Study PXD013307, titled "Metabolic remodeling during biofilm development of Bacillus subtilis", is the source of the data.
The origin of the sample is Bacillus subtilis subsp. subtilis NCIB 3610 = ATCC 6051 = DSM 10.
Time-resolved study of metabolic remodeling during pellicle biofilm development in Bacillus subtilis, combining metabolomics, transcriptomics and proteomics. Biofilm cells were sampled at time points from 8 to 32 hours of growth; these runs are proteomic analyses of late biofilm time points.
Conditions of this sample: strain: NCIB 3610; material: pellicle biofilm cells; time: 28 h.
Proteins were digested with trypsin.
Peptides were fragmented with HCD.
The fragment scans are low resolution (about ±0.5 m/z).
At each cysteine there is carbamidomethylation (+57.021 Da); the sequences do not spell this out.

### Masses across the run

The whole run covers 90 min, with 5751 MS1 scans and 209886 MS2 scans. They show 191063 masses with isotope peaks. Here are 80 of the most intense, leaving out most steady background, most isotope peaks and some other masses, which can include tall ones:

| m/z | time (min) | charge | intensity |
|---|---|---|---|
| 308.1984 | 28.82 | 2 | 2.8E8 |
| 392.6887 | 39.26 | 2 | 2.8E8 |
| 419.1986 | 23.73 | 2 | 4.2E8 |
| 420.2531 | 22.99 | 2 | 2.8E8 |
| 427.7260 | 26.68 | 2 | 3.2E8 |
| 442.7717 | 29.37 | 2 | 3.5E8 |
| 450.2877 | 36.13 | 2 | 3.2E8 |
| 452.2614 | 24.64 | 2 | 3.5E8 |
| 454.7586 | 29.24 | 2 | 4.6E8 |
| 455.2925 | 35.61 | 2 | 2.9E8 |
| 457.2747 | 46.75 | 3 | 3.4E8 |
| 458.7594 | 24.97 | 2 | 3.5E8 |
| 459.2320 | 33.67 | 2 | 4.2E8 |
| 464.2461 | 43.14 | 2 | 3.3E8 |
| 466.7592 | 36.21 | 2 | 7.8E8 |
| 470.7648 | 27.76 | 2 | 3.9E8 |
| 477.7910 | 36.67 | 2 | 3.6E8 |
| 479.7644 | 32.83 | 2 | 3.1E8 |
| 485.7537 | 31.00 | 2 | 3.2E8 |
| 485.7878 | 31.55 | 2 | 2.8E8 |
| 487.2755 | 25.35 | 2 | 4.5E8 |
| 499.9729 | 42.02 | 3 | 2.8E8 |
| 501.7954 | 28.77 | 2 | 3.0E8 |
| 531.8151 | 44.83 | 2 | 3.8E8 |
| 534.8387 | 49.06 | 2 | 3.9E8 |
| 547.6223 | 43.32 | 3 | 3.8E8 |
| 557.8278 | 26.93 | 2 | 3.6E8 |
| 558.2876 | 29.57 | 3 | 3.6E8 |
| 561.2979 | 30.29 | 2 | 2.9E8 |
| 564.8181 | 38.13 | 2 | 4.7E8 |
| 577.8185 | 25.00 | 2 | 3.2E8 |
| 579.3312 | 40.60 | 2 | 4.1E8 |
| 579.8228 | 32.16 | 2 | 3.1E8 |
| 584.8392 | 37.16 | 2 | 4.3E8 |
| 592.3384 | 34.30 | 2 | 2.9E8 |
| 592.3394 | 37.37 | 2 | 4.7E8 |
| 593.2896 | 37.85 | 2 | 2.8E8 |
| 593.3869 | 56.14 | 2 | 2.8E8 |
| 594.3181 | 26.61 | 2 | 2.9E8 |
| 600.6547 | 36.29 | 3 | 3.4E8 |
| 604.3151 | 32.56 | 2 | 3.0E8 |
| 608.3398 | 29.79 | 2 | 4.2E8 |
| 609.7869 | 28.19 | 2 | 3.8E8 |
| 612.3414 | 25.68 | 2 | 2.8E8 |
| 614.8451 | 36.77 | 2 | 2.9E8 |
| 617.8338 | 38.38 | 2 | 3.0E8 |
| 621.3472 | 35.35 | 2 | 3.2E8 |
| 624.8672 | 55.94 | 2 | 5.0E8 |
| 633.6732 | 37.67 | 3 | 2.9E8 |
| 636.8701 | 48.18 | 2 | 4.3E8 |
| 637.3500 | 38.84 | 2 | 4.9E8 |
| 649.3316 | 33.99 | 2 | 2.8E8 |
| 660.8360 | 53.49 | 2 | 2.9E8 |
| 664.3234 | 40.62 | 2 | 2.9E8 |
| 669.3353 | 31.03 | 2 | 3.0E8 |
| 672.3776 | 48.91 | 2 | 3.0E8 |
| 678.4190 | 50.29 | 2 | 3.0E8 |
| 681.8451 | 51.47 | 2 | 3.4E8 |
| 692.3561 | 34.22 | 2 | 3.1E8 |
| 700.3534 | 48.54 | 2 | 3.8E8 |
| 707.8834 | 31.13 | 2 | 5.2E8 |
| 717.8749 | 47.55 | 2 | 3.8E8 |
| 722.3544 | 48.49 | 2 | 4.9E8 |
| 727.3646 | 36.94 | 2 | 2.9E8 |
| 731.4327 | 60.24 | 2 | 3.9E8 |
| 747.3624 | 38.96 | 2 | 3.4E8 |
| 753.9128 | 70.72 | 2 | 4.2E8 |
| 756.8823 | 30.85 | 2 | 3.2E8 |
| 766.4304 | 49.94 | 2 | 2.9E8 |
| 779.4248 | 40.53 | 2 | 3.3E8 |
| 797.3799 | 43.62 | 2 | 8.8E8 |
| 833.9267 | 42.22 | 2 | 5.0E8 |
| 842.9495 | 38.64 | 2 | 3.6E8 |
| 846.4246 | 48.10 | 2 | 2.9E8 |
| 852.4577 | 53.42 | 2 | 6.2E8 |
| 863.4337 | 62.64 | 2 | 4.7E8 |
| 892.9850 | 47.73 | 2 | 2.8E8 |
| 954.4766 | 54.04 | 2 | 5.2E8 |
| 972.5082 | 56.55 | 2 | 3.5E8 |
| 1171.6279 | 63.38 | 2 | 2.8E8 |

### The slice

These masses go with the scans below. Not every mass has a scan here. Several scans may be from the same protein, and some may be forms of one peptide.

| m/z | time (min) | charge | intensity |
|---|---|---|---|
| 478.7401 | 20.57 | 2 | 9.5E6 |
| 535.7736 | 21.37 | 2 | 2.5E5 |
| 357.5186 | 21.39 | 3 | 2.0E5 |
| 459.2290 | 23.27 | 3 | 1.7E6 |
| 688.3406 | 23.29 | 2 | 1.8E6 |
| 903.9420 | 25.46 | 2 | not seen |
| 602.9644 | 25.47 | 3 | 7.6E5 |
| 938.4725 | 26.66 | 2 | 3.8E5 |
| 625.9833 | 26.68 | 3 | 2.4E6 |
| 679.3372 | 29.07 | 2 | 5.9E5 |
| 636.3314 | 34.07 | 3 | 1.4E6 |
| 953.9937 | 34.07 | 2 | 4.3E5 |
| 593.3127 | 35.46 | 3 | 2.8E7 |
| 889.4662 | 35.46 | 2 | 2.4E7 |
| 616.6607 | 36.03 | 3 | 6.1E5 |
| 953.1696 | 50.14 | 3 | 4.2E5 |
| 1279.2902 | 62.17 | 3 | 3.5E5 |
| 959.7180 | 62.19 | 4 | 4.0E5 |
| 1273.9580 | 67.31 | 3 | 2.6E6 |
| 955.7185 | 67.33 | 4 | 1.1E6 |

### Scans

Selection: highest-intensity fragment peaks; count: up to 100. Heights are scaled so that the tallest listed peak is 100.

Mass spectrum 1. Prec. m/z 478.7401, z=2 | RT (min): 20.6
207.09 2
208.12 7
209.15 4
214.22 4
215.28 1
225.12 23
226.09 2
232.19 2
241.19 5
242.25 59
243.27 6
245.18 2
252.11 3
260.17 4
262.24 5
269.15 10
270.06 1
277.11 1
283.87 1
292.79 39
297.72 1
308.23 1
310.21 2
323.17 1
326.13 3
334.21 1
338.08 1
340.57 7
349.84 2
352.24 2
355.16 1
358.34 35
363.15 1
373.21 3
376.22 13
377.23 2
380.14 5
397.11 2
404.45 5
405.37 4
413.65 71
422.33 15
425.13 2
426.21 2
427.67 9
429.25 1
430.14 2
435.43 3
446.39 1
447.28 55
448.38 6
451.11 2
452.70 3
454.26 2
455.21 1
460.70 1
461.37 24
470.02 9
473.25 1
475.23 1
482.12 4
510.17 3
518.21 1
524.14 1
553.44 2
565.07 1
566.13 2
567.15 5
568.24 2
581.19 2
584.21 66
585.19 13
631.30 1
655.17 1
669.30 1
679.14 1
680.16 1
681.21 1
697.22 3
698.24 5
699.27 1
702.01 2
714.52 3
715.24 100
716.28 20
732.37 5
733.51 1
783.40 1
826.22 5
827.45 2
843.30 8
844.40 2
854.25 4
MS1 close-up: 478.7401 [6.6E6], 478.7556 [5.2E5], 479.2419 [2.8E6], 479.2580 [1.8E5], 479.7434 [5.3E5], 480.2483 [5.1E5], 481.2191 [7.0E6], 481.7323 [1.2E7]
Ion assignments: y2 (262.24), y3 (376.22), y4 (447.28), y5 (584.21), y5++ (292.79), y6 (715.24), y6++ (358.34), y7 (843.30), y7++ (422.33), b2 (242.25), b3 (373.21), b4 (510.17), y2-NH3 (245.18), y4-NH3 (430.14), y5-NH3 (567.15), y6-H2O (697.22), y6-NH3 (698.24), b2-NH3 (225.12), a2 (214.22), precursor-H2O++ (470.02), y3 iso1 (377.23), y4 iso1 (448.38), y5-NH3 iso1 (568.24), y5 iso1 (585.19), y6-NH3 iso1 (699.27), y6 iso1 (716.28), y7 iso1 (844.40)
Hits: {"LQMHANSR": "firm, 99%"}

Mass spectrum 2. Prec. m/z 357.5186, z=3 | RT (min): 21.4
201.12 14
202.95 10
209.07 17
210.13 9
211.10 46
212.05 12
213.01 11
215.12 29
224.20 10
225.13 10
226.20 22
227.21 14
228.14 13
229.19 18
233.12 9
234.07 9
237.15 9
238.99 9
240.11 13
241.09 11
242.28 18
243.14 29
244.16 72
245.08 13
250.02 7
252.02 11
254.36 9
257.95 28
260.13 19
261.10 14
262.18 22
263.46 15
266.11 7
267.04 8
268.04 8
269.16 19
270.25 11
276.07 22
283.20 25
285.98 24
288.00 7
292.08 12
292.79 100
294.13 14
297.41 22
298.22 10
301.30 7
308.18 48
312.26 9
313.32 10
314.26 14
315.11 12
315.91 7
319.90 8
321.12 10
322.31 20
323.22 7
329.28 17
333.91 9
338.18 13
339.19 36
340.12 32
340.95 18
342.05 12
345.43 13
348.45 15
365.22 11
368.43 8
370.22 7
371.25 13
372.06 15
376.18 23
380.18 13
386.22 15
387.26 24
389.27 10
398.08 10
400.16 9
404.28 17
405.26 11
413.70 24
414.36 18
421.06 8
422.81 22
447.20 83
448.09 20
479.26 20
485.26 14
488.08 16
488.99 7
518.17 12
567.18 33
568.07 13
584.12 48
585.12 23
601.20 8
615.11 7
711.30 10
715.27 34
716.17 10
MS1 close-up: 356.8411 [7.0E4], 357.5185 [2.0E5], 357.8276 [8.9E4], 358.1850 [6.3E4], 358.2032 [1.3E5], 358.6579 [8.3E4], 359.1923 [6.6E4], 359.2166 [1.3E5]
Compared with scan 1, the neutral mass is about 114.07 Da heavier. The peaks in common include that scan's y2, y3, y4, y5, y5++, y6 and y7++.
Ion assignments: y2 (262.18), y3 (376.18), y4 (447.20), y4++ (224.20), y5 (584.12), y5++ (292.79), y6 (715.27), y7++ (422.81), y8++ (479.26), y8+++ (319.90), b4++ (244.16), b3-H2O (338.18), b3-NH3 or b6-H2O++ (339.19), y4 iso1 (448.09), y5 iso1 (585.12), y6 iso1 (716.17)
Hits: {"ILQ[Deamidated]MHANSR": "good, 95%"}

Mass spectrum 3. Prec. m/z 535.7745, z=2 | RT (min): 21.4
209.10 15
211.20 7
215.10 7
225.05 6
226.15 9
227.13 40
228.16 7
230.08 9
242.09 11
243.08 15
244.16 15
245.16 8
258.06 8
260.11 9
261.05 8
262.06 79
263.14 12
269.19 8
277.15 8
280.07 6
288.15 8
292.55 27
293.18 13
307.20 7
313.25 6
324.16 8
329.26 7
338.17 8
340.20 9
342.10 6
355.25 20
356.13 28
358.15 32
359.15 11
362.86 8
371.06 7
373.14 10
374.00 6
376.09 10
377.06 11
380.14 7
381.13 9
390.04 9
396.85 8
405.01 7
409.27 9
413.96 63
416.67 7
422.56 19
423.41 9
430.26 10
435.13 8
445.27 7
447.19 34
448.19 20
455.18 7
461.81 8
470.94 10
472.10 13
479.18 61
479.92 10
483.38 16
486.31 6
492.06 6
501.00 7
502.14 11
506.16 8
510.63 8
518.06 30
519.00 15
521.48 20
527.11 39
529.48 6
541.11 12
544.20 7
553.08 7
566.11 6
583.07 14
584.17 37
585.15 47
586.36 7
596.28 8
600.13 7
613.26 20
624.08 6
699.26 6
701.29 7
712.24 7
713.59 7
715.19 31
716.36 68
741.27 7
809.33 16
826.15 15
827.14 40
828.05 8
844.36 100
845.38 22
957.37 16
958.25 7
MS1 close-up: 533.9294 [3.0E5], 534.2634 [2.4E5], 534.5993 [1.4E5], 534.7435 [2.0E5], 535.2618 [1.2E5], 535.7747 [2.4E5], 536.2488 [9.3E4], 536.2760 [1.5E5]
The same neutral mass as scan 2, in a different charge state and at about the same time. A modification may sit on another residue here, which would move the fragments between the two sites. Recurring here: that scan's y2, y5++ and y8++.
Ion assignments: y2 (262.06), y3 (377.06), y4 (448.19), y5 (585.15), y5++ (293.18), y6 (716.36), y7 (844.36), y8 (957.37), y8++ (479.18), b2 (227.13), b3 (355.25), b4 (486.31), b7 (809.33), y6-NH3 (699.26), b2-H2O (209.10), b3-NH3 (338.17), precursor-H2O++ (527.11), y7 iso1 (845.38), y8 iso1 (958.25)
Hits: {"ILQMHAN[Deamidated]SR": "good, 95%"}

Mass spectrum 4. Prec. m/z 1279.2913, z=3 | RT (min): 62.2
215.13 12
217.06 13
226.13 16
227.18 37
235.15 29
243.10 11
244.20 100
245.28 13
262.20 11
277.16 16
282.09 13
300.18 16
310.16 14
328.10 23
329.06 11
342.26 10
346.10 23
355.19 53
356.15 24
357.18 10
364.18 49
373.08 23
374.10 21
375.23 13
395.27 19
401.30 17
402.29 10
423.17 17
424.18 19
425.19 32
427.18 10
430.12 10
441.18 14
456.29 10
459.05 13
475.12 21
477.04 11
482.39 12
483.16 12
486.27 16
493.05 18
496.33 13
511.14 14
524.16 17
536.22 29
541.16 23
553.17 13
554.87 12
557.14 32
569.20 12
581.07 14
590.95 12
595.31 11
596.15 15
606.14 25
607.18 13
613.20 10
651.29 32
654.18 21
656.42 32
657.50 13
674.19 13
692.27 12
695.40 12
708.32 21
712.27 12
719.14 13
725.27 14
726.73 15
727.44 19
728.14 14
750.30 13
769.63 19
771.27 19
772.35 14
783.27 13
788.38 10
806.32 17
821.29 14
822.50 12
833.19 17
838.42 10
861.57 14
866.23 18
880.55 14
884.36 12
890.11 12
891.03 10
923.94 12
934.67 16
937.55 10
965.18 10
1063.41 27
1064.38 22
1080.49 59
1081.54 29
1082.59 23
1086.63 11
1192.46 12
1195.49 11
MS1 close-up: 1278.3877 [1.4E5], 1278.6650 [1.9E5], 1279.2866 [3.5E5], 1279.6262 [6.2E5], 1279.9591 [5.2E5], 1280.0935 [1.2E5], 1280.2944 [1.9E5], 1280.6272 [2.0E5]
Ion assignments: y2 (244.20), y3 (373.08), y4 (486.27), y5 (557.14), y6 (656.42), y7 (771.27), y8 (884.36), y10 (1080.49), y19++ (1086.63), b2 (217.06), b7 (692.27), y2-NH3 (227.18), y6 iso1 (657.50), y10 iso1 (1081.54)
Hits: {"DTTTGDTLCDEKDLVILESM[Oxidation]EFPEPVIDVAIEPK": "firm, 99%"}

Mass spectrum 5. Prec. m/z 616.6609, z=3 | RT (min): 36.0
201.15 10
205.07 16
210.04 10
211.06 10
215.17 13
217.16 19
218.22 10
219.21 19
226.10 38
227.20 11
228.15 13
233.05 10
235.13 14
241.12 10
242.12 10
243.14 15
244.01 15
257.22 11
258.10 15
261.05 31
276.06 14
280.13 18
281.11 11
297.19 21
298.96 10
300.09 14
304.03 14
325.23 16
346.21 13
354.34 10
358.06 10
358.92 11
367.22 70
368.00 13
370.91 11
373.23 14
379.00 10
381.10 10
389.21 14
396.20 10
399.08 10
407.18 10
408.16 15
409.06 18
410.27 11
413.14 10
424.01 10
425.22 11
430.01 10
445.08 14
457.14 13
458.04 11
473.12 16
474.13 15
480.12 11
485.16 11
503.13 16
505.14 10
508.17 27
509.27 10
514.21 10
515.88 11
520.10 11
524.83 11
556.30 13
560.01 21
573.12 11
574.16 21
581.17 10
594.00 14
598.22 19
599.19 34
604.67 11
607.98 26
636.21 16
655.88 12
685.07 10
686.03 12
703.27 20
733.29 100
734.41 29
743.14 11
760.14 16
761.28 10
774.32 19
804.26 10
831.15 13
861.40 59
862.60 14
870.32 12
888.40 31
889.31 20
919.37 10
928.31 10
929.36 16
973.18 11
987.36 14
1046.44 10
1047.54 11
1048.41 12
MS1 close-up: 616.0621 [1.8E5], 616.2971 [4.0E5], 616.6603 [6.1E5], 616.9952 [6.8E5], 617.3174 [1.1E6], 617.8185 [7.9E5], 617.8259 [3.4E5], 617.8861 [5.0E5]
Ion assignments: y3 (409.06), y4 (508.17), y5 (636.21), y6 (733.29), y6++ (367.22), y7 (804.26), y8 (861.40), b4 (574.16), b5 (703.27), b6 (774.32), b7 (888.40), b8 (987.36), b3-H2O (457.14), b7-H2O (870.32), y4 iso1 (509.27), y6 iso1 (734.41), y8 iso1 (862.60), b7 iso1 (889.31)
Hits: {"EFK[Butyryl]VEANVGAPQVAYR": "good, 90%"}

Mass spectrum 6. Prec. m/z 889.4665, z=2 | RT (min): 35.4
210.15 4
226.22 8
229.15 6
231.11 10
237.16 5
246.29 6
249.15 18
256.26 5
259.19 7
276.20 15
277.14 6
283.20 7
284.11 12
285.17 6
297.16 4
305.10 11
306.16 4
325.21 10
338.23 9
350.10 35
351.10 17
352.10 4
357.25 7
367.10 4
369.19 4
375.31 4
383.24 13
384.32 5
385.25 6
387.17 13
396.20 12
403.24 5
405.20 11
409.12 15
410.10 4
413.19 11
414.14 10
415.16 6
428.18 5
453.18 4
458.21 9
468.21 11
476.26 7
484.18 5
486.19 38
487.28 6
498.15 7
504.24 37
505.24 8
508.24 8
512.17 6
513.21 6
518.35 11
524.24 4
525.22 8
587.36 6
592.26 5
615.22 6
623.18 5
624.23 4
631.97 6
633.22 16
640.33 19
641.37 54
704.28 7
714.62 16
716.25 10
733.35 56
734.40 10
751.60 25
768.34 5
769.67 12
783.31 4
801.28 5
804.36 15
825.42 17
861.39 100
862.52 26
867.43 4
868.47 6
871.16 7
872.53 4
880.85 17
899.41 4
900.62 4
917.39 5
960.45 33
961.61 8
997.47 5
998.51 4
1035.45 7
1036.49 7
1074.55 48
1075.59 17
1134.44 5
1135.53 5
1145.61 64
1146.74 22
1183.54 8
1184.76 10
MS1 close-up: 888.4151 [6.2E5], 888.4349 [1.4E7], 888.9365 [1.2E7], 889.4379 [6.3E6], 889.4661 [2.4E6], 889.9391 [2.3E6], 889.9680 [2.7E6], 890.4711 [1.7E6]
Relative to scan 5, this peptide measures about 70.04 Da lighter. Shared peaks include that scan's y3, y4, y6, y7 and y8. Moved by the same mass: that scan's b4 to 504.24, b5 to 633.22, b6 to 704.28, b8 to 917.39.
Ion assignments: y2 (338.23), y3 (409.12), y4 (508.24), y6 (733.35), y7 (804.36), y8 (861.39), y9 (960.45), y10 (1074.55), y11 (1145.61), y14++ (751.60), y15++ (825.42), b3 (405.20), b4 (504.24), b5 (633.22), b6 (704.28), b8 (917.39), y6-NH3 (716.25), b3-H2O (387.17), b4-H2O (486.19), b5-H2O (615.22), b7-NH3 (801.28), b8-H2O (899.41), a2 (249.15), a4 (476.26), y3 iso1 (410.10), b4 iso1 (505.24), y6 iso1 (734.40), y8 iso1 (862.52), y9 iso1 (961.61), y10 iso1 (1075.59), y11 iso1 (1146.74)
Hits: {"EFKVEANVGAPQVAYR": "firm, 99%"}

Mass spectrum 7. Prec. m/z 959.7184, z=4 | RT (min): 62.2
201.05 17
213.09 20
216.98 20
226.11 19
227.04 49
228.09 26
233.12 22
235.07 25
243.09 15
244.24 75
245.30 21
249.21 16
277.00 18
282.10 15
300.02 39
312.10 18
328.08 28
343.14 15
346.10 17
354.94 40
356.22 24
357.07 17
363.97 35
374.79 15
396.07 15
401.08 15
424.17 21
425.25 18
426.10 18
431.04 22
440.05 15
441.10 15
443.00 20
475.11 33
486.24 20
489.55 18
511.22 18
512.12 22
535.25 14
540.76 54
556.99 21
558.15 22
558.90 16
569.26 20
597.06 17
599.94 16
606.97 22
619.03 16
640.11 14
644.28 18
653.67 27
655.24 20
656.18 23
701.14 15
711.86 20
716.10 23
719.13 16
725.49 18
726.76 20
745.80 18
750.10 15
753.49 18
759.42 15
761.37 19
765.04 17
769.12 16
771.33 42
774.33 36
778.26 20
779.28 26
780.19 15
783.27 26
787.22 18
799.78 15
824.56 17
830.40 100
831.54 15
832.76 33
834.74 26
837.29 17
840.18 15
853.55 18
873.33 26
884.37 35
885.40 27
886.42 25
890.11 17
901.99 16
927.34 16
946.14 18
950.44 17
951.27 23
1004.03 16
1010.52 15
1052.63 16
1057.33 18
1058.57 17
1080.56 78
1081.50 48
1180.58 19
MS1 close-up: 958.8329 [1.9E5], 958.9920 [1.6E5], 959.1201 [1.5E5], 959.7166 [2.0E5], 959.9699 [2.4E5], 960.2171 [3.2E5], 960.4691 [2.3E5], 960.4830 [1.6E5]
The same neutral mass as scan 4, in a different charge state and at about the same time. The peaks in common include that scan's b2, y2, y4, y6, y7, y8 and y10.
Ion assignments: y2 (244.24), y4 (486.24), y6 (656.18), y7 (771.33), y8 (884.37), y10 (1080.56), b2 (216.98), b15++ (832.76), b17++ (946.14), b18++ (1010.52), y2-H2O (226.11), b3-H2O (300.02), b4-H2O (401.08), y10++ or b10++ (540.76), y10 iso1 (1081.50)
Hits: {"DTTTGDTLCDEKDLVILESM[Oxidation]EFPEPVIDVAIEPK": "good, 90%"}

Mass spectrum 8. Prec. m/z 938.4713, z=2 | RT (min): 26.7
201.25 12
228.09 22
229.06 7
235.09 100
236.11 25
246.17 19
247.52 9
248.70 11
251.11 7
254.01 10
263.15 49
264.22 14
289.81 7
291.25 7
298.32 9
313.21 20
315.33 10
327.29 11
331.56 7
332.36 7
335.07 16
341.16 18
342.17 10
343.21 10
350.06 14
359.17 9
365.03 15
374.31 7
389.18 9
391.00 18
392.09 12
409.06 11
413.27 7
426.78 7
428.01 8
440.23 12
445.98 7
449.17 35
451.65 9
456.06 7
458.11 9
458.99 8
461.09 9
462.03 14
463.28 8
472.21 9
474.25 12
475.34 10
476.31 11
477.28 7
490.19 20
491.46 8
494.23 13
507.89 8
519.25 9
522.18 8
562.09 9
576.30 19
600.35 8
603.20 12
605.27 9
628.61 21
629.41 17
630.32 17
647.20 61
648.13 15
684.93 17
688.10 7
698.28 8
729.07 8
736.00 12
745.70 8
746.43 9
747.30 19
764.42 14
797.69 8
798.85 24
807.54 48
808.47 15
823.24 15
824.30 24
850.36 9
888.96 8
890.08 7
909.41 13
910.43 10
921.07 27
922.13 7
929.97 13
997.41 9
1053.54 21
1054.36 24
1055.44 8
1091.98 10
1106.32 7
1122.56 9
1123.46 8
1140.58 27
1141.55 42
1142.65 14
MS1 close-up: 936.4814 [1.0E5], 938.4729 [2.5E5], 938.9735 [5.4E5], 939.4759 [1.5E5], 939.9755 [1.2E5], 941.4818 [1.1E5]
Ion assignments: y3 (335.07), y4 (449.17), y5 (647.20), y6 (746.43), y7 (909.41), y9 (1053.54), y10 (1140.58), y12++ (684.93), y15++ (807.54), y16++ (888.96), b2 (263.15), b3 (350.06), y10-H2O (1122.56), b4-H2O (389.18), b5-H2O (490.19), a2 (235.09), y5 iso1 (648.13)
Hits: {"VYSGTLDSGSYVK[Butyryl]NSTK": "good, 85%", "anything else": "speculative, 15%"}

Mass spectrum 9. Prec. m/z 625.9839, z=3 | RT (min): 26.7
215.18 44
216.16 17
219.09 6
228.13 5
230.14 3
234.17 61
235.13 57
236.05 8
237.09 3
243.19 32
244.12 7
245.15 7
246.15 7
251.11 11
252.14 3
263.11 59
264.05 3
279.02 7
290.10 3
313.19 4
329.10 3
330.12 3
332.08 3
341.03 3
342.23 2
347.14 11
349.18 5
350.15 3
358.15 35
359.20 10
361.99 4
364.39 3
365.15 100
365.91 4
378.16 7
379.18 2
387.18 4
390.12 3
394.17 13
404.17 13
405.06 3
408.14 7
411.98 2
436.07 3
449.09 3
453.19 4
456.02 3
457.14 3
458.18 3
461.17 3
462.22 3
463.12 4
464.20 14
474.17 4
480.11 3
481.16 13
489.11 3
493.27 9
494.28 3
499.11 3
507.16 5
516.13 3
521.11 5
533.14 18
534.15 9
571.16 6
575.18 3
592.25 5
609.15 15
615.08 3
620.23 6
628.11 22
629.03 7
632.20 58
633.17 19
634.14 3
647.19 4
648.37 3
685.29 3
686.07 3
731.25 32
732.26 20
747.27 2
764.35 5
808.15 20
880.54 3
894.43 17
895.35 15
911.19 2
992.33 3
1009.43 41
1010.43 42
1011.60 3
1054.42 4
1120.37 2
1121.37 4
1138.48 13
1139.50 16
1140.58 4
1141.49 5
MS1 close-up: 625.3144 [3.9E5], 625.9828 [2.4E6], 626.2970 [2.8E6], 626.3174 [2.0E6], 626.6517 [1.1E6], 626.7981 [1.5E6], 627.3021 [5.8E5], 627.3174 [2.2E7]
Ion assignments: y11++ (628.11), b2 (263.11)
Hits: {"VYSGTLDSGSYVKNSTK[Butyryl]": "speculative, 30%", "VYSGTLDSGSYVK[Butyryl]NSTK": "speculative, 5%", "anything else": "fair, 65%"}
Localization is not certain.

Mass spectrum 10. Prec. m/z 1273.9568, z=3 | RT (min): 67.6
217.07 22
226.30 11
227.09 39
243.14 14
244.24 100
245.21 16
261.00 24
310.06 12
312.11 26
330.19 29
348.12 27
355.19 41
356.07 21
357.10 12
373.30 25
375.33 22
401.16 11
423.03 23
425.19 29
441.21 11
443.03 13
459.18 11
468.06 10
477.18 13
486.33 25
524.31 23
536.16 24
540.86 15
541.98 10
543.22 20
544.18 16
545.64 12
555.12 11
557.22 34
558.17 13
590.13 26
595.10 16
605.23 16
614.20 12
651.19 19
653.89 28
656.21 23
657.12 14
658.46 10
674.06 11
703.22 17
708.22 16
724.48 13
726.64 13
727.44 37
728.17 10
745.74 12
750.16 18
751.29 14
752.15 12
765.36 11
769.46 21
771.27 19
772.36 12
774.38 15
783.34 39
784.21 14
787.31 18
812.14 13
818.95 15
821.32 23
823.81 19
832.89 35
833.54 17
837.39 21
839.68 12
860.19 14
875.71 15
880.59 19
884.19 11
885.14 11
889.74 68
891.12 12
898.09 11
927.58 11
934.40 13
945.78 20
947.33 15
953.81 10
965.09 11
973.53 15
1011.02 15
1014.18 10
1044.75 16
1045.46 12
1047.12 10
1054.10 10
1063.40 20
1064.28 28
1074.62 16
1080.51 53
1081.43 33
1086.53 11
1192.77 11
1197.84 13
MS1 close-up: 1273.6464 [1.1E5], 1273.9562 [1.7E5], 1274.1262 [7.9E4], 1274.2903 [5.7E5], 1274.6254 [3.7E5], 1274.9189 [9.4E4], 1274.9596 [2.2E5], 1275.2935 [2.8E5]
Against scan 7, this peptide measures about 16.00 Da lighter. The peaks in common include scan 7's b2, b15++, y2, y4 and y7.
Ion assignments: y2 (244.24), y3 (373.30), y4 (486.33), y5 (557.22), y7 (771.27), b2 (217.07), b14++ (783.34), b15++ (832.89), b16++ (889.74), b19++ (1054.10), b4-H2O (401.16), y10 or b10 (1080.51), y5 iso1 (558.17), y7 iso1 (772.36)
Hits: {"DTTTGDTLCDEKDLVILESMEFPEPVIDVAIEPK": "firm, 99%"}

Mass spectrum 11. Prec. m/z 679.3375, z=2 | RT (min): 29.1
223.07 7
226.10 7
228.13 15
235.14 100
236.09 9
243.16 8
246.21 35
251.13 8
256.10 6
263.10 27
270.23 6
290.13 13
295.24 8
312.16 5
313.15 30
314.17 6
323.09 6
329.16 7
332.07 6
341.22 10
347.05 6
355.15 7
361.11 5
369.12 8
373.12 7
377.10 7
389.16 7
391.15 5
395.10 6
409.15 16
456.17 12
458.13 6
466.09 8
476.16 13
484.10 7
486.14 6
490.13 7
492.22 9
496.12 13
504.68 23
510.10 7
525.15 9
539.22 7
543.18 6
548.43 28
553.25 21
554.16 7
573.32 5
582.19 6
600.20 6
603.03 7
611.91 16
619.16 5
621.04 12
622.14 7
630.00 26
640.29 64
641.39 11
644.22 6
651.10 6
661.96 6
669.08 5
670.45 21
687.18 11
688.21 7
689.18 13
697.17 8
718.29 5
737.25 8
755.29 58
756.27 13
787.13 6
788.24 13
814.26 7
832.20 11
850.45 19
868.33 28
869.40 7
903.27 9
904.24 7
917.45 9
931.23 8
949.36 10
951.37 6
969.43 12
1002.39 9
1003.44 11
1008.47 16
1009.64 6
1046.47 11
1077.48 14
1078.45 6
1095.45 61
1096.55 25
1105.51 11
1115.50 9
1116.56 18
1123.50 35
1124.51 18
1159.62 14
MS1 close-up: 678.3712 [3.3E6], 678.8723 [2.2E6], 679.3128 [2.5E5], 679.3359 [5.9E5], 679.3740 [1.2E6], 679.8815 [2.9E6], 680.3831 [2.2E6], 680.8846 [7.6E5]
Relative to scan 8, the neutral mass is about 518.27 Da lighter. Shared peaks include that scan's b2. Moved by the same mass, divided by the ion's charge: scan 8's y15++ to 548.43 (y11++ here), y16++ to 630.00 (y12++ here).
Ion assignments: y2 (246.21), y3 (409.15), y4 (496.12), y5 (553.25), y6 (640.29), y7 (755.29), y8 (868.33), y9 (951.37), y9++ (476.16), y10 (1008.47), y10++ (504.68), y11 (1095.45), y11++ (548.43), y12++ (630.00), b2 (263.10), b5 (490.13), b7 (718.29), b10 (949.36), y2-H2O (228.13), y3-H2O (391.15), y7-H2O (737.25), y11-H2O (1077.48), b3-H2O (332.07), b4-H2O (389.16), a2 (235.14), precursor-H2O++ (670.45), y5 iso1 (554.16), y6 iso1 (641.39), y7 iso1 (756.27), y8 iso1 (869.40), y10 iso1 (1009.64), y11 iso1 (1096.55)
Hits: {"VYSGT[Dehydrated]LDSGSYVK": "fair, 65%", "VYS[Dehydrated]GTLDSGSYVK": "speculative, 15%", "VYSGTLD[Dehydrated]SGSYVK": "speculative, 10%"}
Localization is not certain.

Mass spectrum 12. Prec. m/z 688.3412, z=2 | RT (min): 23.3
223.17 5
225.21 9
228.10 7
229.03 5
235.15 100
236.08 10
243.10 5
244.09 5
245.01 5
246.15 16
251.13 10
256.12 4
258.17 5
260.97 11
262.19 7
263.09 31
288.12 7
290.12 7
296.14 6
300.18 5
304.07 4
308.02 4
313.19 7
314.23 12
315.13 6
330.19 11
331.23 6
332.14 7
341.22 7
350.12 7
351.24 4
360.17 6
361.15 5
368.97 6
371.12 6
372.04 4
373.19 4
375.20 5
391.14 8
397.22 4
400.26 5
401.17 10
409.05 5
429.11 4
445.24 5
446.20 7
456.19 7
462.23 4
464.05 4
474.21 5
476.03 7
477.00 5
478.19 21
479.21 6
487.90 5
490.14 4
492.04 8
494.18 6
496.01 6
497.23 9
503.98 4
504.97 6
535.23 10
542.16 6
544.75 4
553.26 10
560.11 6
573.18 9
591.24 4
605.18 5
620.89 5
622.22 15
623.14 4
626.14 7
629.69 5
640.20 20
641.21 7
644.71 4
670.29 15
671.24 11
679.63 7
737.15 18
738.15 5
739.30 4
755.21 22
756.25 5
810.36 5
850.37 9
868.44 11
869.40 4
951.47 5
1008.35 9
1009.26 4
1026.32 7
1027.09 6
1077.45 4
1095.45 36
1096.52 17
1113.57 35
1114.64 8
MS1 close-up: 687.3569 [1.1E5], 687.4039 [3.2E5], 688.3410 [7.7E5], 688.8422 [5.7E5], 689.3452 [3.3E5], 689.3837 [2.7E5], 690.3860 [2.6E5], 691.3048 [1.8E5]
Compared with scan 8, this peptide measures about 500.26 Da lighter. Shared peaks include scan 8's b2 and b3. Shifted by that mass: that scan's y6 to 246.15 (y2 here), y9 to 553.26 (y5 here), y10 to 640.20 (y6 here).
Ion assignments: y2 (246.15), y5 (553.26), y6 (640.20), y7 (755.21), y8 (868.44), y11 (1113.57), b2 (263.09), b3 (350.12), y2-H2O (228.10), y3-H2O (391.14), y4-H2O (478.19), y5-H2O (535.23), y6-H2O (622.22), y8-H2O (850.37), y9-H2O (951.47), b3-H2O (332.14), b5-H2O (490.14), a2 (235.15), y6-H2O iso1 (623.14), y6 iso1 (641.21), y7 iso1 (756.25), y8 iso1 (869.40), y11 iso1 (1114.64)
Hits: {"VYSGTLDSGSYVK": "firm, 99%"}

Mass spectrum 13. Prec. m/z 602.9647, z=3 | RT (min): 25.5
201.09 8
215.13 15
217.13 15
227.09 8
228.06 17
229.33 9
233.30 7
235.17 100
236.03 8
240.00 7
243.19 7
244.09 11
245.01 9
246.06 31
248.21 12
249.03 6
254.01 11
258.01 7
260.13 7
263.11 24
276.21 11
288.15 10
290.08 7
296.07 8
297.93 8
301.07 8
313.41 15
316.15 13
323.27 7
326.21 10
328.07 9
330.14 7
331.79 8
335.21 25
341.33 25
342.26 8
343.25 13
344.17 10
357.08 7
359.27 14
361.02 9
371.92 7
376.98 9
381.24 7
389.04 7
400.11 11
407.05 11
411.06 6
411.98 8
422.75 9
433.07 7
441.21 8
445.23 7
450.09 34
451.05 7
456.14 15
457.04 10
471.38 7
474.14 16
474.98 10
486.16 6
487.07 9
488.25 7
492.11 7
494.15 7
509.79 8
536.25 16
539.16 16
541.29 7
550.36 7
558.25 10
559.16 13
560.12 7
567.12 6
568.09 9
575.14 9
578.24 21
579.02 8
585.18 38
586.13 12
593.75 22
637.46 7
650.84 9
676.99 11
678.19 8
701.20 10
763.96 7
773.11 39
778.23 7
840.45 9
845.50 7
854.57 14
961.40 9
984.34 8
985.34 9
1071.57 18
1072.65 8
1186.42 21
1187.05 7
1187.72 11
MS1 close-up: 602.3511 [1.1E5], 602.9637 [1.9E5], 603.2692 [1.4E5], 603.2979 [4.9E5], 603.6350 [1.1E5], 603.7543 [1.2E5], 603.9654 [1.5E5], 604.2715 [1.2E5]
Against scan 8, this peptide measures about 69.06 Da lighter. Shared peaks include scan 8's b2 and y3. Moved by the same mass, divided by the ion's charge: scan 8's y5 to 578.24, y7 to 840.45, y9 to 984.34, y10 to 1071.57, y15++ to 773.11.
Ion assignments: y2 (248.21), y3 (335.21), y4 (450.09), y5 (578.24), y7 (840.45), y9 (984.34), y10 (1071.57), y10++ (536.25), y11 (1186.42), y11++ (593.75), y13++ (701.20), y15++ (773.11), y16++ (854.57), b2 (263.11), b4 (407.05), b4-H2O (389.04), a2 (235.17), y11-H2O++ or y11-NH3++ (585.18), y4 iso1 (451.05), y10 iso1 (1072.65)
Hits: {"VYSGTLDSGSYVKN[Deamidated]STK": "firm, 98%"}

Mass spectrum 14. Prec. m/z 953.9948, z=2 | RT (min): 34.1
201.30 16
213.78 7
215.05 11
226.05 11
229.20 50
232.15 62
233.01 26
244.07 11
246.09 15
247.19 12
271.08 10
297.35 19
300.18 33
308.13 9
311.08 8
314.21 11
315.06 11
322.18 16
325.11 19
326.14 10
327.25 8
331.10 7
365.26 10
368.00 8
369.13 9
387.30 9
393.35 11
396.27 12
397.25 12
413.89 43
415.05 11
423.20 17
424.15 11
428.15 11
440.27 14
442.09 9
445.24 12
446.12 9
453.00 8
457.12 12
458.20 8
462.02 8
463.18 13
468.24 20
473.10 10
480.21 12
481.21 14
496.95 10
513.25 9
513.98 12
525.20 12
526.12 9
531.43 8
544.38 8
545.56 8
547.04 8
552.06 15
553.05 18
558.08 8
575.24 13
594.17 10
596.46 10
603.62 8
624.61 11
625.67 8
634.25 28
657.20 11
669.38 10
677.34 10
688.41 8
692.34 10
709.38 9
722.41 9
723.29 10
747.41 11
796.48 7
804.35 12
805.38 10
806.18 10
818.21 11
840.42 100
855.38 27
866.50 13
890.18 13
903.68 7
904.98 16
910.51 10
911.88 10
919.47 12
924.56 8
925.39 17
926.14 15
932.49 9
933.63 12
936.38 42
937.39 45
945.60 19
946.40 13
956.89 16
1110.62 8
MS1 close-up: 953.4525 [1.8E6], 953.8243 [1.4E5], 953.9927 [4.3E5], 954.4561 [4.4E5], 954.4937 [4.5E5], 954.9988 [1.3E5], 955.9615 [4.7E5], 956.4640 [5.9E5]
Ion assignments: y2 (322.18), y3 (423.20), y15++ (840.42), b2 (229.20), b3 (300.18), b4 (413.89), b5 (513.25), b9 (866.50), b4-H2O (396.27), b4-NH3 (397.25), b4 iso1 (415.05)
Hits: {"VEANVGAPQVAYRETFR": "firm, 99%"}

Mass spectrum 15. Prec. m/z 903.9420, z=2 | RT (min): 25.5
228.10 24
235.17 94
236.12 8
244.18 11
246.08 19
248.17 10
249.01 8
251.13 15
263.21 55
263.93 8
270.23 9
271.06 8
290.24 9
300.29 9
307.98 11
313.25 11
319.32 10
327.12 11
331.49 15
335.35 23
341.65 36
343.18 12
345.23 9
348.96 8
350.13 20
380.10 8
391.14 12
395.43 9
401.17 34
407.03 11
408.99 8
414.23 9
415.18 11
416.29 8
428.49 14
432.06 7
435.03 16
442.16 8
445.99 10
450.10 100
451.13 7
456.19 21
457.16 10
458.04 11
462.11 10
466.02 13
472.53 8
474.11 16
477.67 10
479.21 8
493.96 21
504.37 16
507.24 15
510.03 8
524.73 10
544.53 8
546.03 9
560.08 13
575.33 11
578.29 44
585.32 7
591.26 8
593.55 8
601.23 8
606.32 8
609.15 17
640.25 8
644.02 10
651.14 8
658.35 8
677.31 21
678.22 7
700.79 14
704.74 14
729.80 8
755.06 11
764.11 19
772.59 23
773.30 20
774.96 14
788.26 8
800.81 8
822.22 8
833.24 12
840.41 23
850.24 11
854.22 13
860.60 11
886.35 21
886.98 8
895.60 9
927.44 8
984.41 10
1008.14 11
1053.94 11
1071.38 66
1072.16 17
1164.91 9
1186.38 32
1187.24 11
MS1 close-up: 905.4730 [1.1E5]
Same neutral mass as scan 13, in a different charge state and at about the same time. The peaks in common include scan 13's y2, y3, y4, y5, y7, y9, y10 and y11.
Ion assignments: y2 (248.17), y3 (335.35), y4 (450.10), y5 (578.29), y6 (677.31), y7 (840.41), y8 (927.44), y9 (984.41), y10 (1071.38), y11 (1186.38), b2 (263.21), b3 (350.13), b4 (407.03), y4-H2O (432.06), a2 (235.17), y4 iso1 (451.13), y6 iso1 (678.22), y11 iso1 (1187.24)
Hits: {"VYSGTLDSGSYVKN[Deamidated]STK": "good, 95%"}

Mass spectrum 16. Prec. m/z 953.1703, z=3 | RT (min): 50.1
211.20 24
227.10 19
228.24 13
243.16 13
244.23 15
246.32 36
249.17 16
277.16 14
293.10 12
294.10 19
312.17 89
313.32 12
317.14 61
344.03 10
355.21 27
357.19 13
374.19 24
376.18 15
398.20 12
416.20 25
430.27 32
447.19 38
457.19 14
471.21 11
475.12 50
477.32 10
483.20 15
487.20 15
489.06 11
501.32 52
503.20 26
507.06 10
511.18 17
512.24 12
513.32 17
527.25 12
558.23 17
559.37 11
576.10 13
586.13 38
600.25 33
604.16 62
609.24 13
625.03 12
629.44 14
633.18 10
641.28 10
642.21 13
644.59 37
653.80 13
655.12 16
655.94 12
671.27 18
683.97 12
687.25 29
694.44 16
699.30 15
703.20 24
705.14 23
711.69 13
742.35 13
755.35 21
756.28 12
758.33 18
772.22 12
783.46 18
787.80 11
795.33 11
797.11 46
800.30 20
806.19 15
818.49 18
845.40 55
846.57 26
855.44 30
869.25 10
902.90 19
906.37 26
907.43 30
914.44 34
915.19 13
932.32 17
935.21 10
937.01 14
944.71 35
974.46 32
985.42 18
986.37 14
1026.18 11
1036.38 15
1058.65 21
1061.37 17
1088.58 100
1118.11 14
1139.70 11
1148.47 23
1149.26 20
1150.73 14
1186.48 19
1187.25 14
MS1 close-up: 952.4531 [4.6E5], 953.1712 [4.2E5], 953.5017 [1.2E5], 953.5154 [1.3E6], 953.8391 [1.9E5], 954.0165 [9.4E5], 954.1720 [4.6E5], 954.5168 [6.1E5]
Ion assignments: y3 (317.14), y4 (416.20), y5 (487.20), y6 (558.23), y7 (629.44), y8 (742.35), y10 (914.44), y11 (985.42), y12 (1148.47), y22++ (1118.11), b2 (227.10), b3 (355.21), b5++ (312.17), b6 (694.44), b13++ (755.35), b15++ (855.44), b16++ (937.01), b19++ (1058.65), b21++ (1150.73), y4-H2O (398.20), y23++ or b22++ (1186.48), y11 iso1 (986.37)
Hits: {"ILQMHANSREEISTVYAGDIAAAVGLK": "firm, 99%"}

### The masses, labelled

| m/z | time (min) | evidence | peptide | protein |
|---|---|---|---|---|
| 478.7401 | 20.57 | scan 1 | LQMHANSR | fusA |
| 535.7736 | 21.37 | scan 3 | ILQMHAN[Deamidated]SR | fusA |
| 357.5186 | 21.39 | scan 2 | ILQ[Deamidated]MHANSR | fusA |
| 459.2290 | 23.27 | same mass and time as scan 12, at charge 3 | VYSGTLDSGSYVK | fusA |
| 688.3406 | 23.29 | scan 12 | VYSGTLDSGSYVK | fusA |
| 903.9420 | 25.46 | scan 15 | VYSGTLDSGSYVKN[Deamidated]STK | fusA |
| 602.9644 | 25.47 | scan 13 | VYSGTLDSGSYVKN[Deamidated]STK | fusA |
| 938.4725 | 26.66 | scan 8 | VYSGTLDSGSYVK[Butyryl]NSTK | fusA |
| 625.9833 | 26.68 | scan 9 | VYSGTLDSGSYVKNSTK[Butyryl] (only a guess) | fusA, if the peptide is right |
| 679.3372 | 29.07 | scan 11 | VYSGT[Dehydrated]LDSGSYVK (site uncertain) | fusA |
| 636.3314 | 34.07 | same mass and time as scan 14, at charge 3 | VEANVGAPQVAYRETFR | fusA |
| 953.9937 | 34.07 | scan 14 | VEANVGAPQVAYRETFR | fusA |
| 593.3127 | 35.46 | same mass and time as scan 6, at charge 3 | EFKVEANVGAPQVAYR | fusA |
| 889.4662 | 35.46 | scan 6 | EFKVEANVGAPQVAYR | fusA |
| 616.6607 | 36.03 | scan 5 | EFK[Butyryl]VEANVGAPQVAYR | fusA |
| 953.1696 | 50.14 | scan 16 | ILQMHANSREEISTVYAGDIAAAVGLK | fusA |
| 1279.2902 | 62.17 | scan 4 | DTTTGDTLCDEKDLVILESM[Oxidation]EFPEPVIDVAIEPK | fusA |
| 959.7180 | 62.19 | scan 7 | DTTTGDTLCDEKDLVILESM[Oxidation]EFPEPVIDVAIEPK | fusA |
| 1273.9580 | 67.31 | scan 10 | DTTTGDTLCDEKDLVILESMEFPEPVIDVAIEPK | fusA |
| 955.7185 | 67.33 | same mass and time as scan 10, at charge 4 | DTTTGDTLCDEKDLVILESMEFPEPVIDVAIEPK | fusA |

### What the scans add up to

- Scans 1, 2, 3, 4, 5, 6, 7, 8, 10, 11, 12, 13, 14, 15 and 16: 8 peptides of Elongation factor G (fusA, P80868). These scans cover residues 329-345, 354-414 and 467-486 of its 692 residues. Scan 9 may belong here too.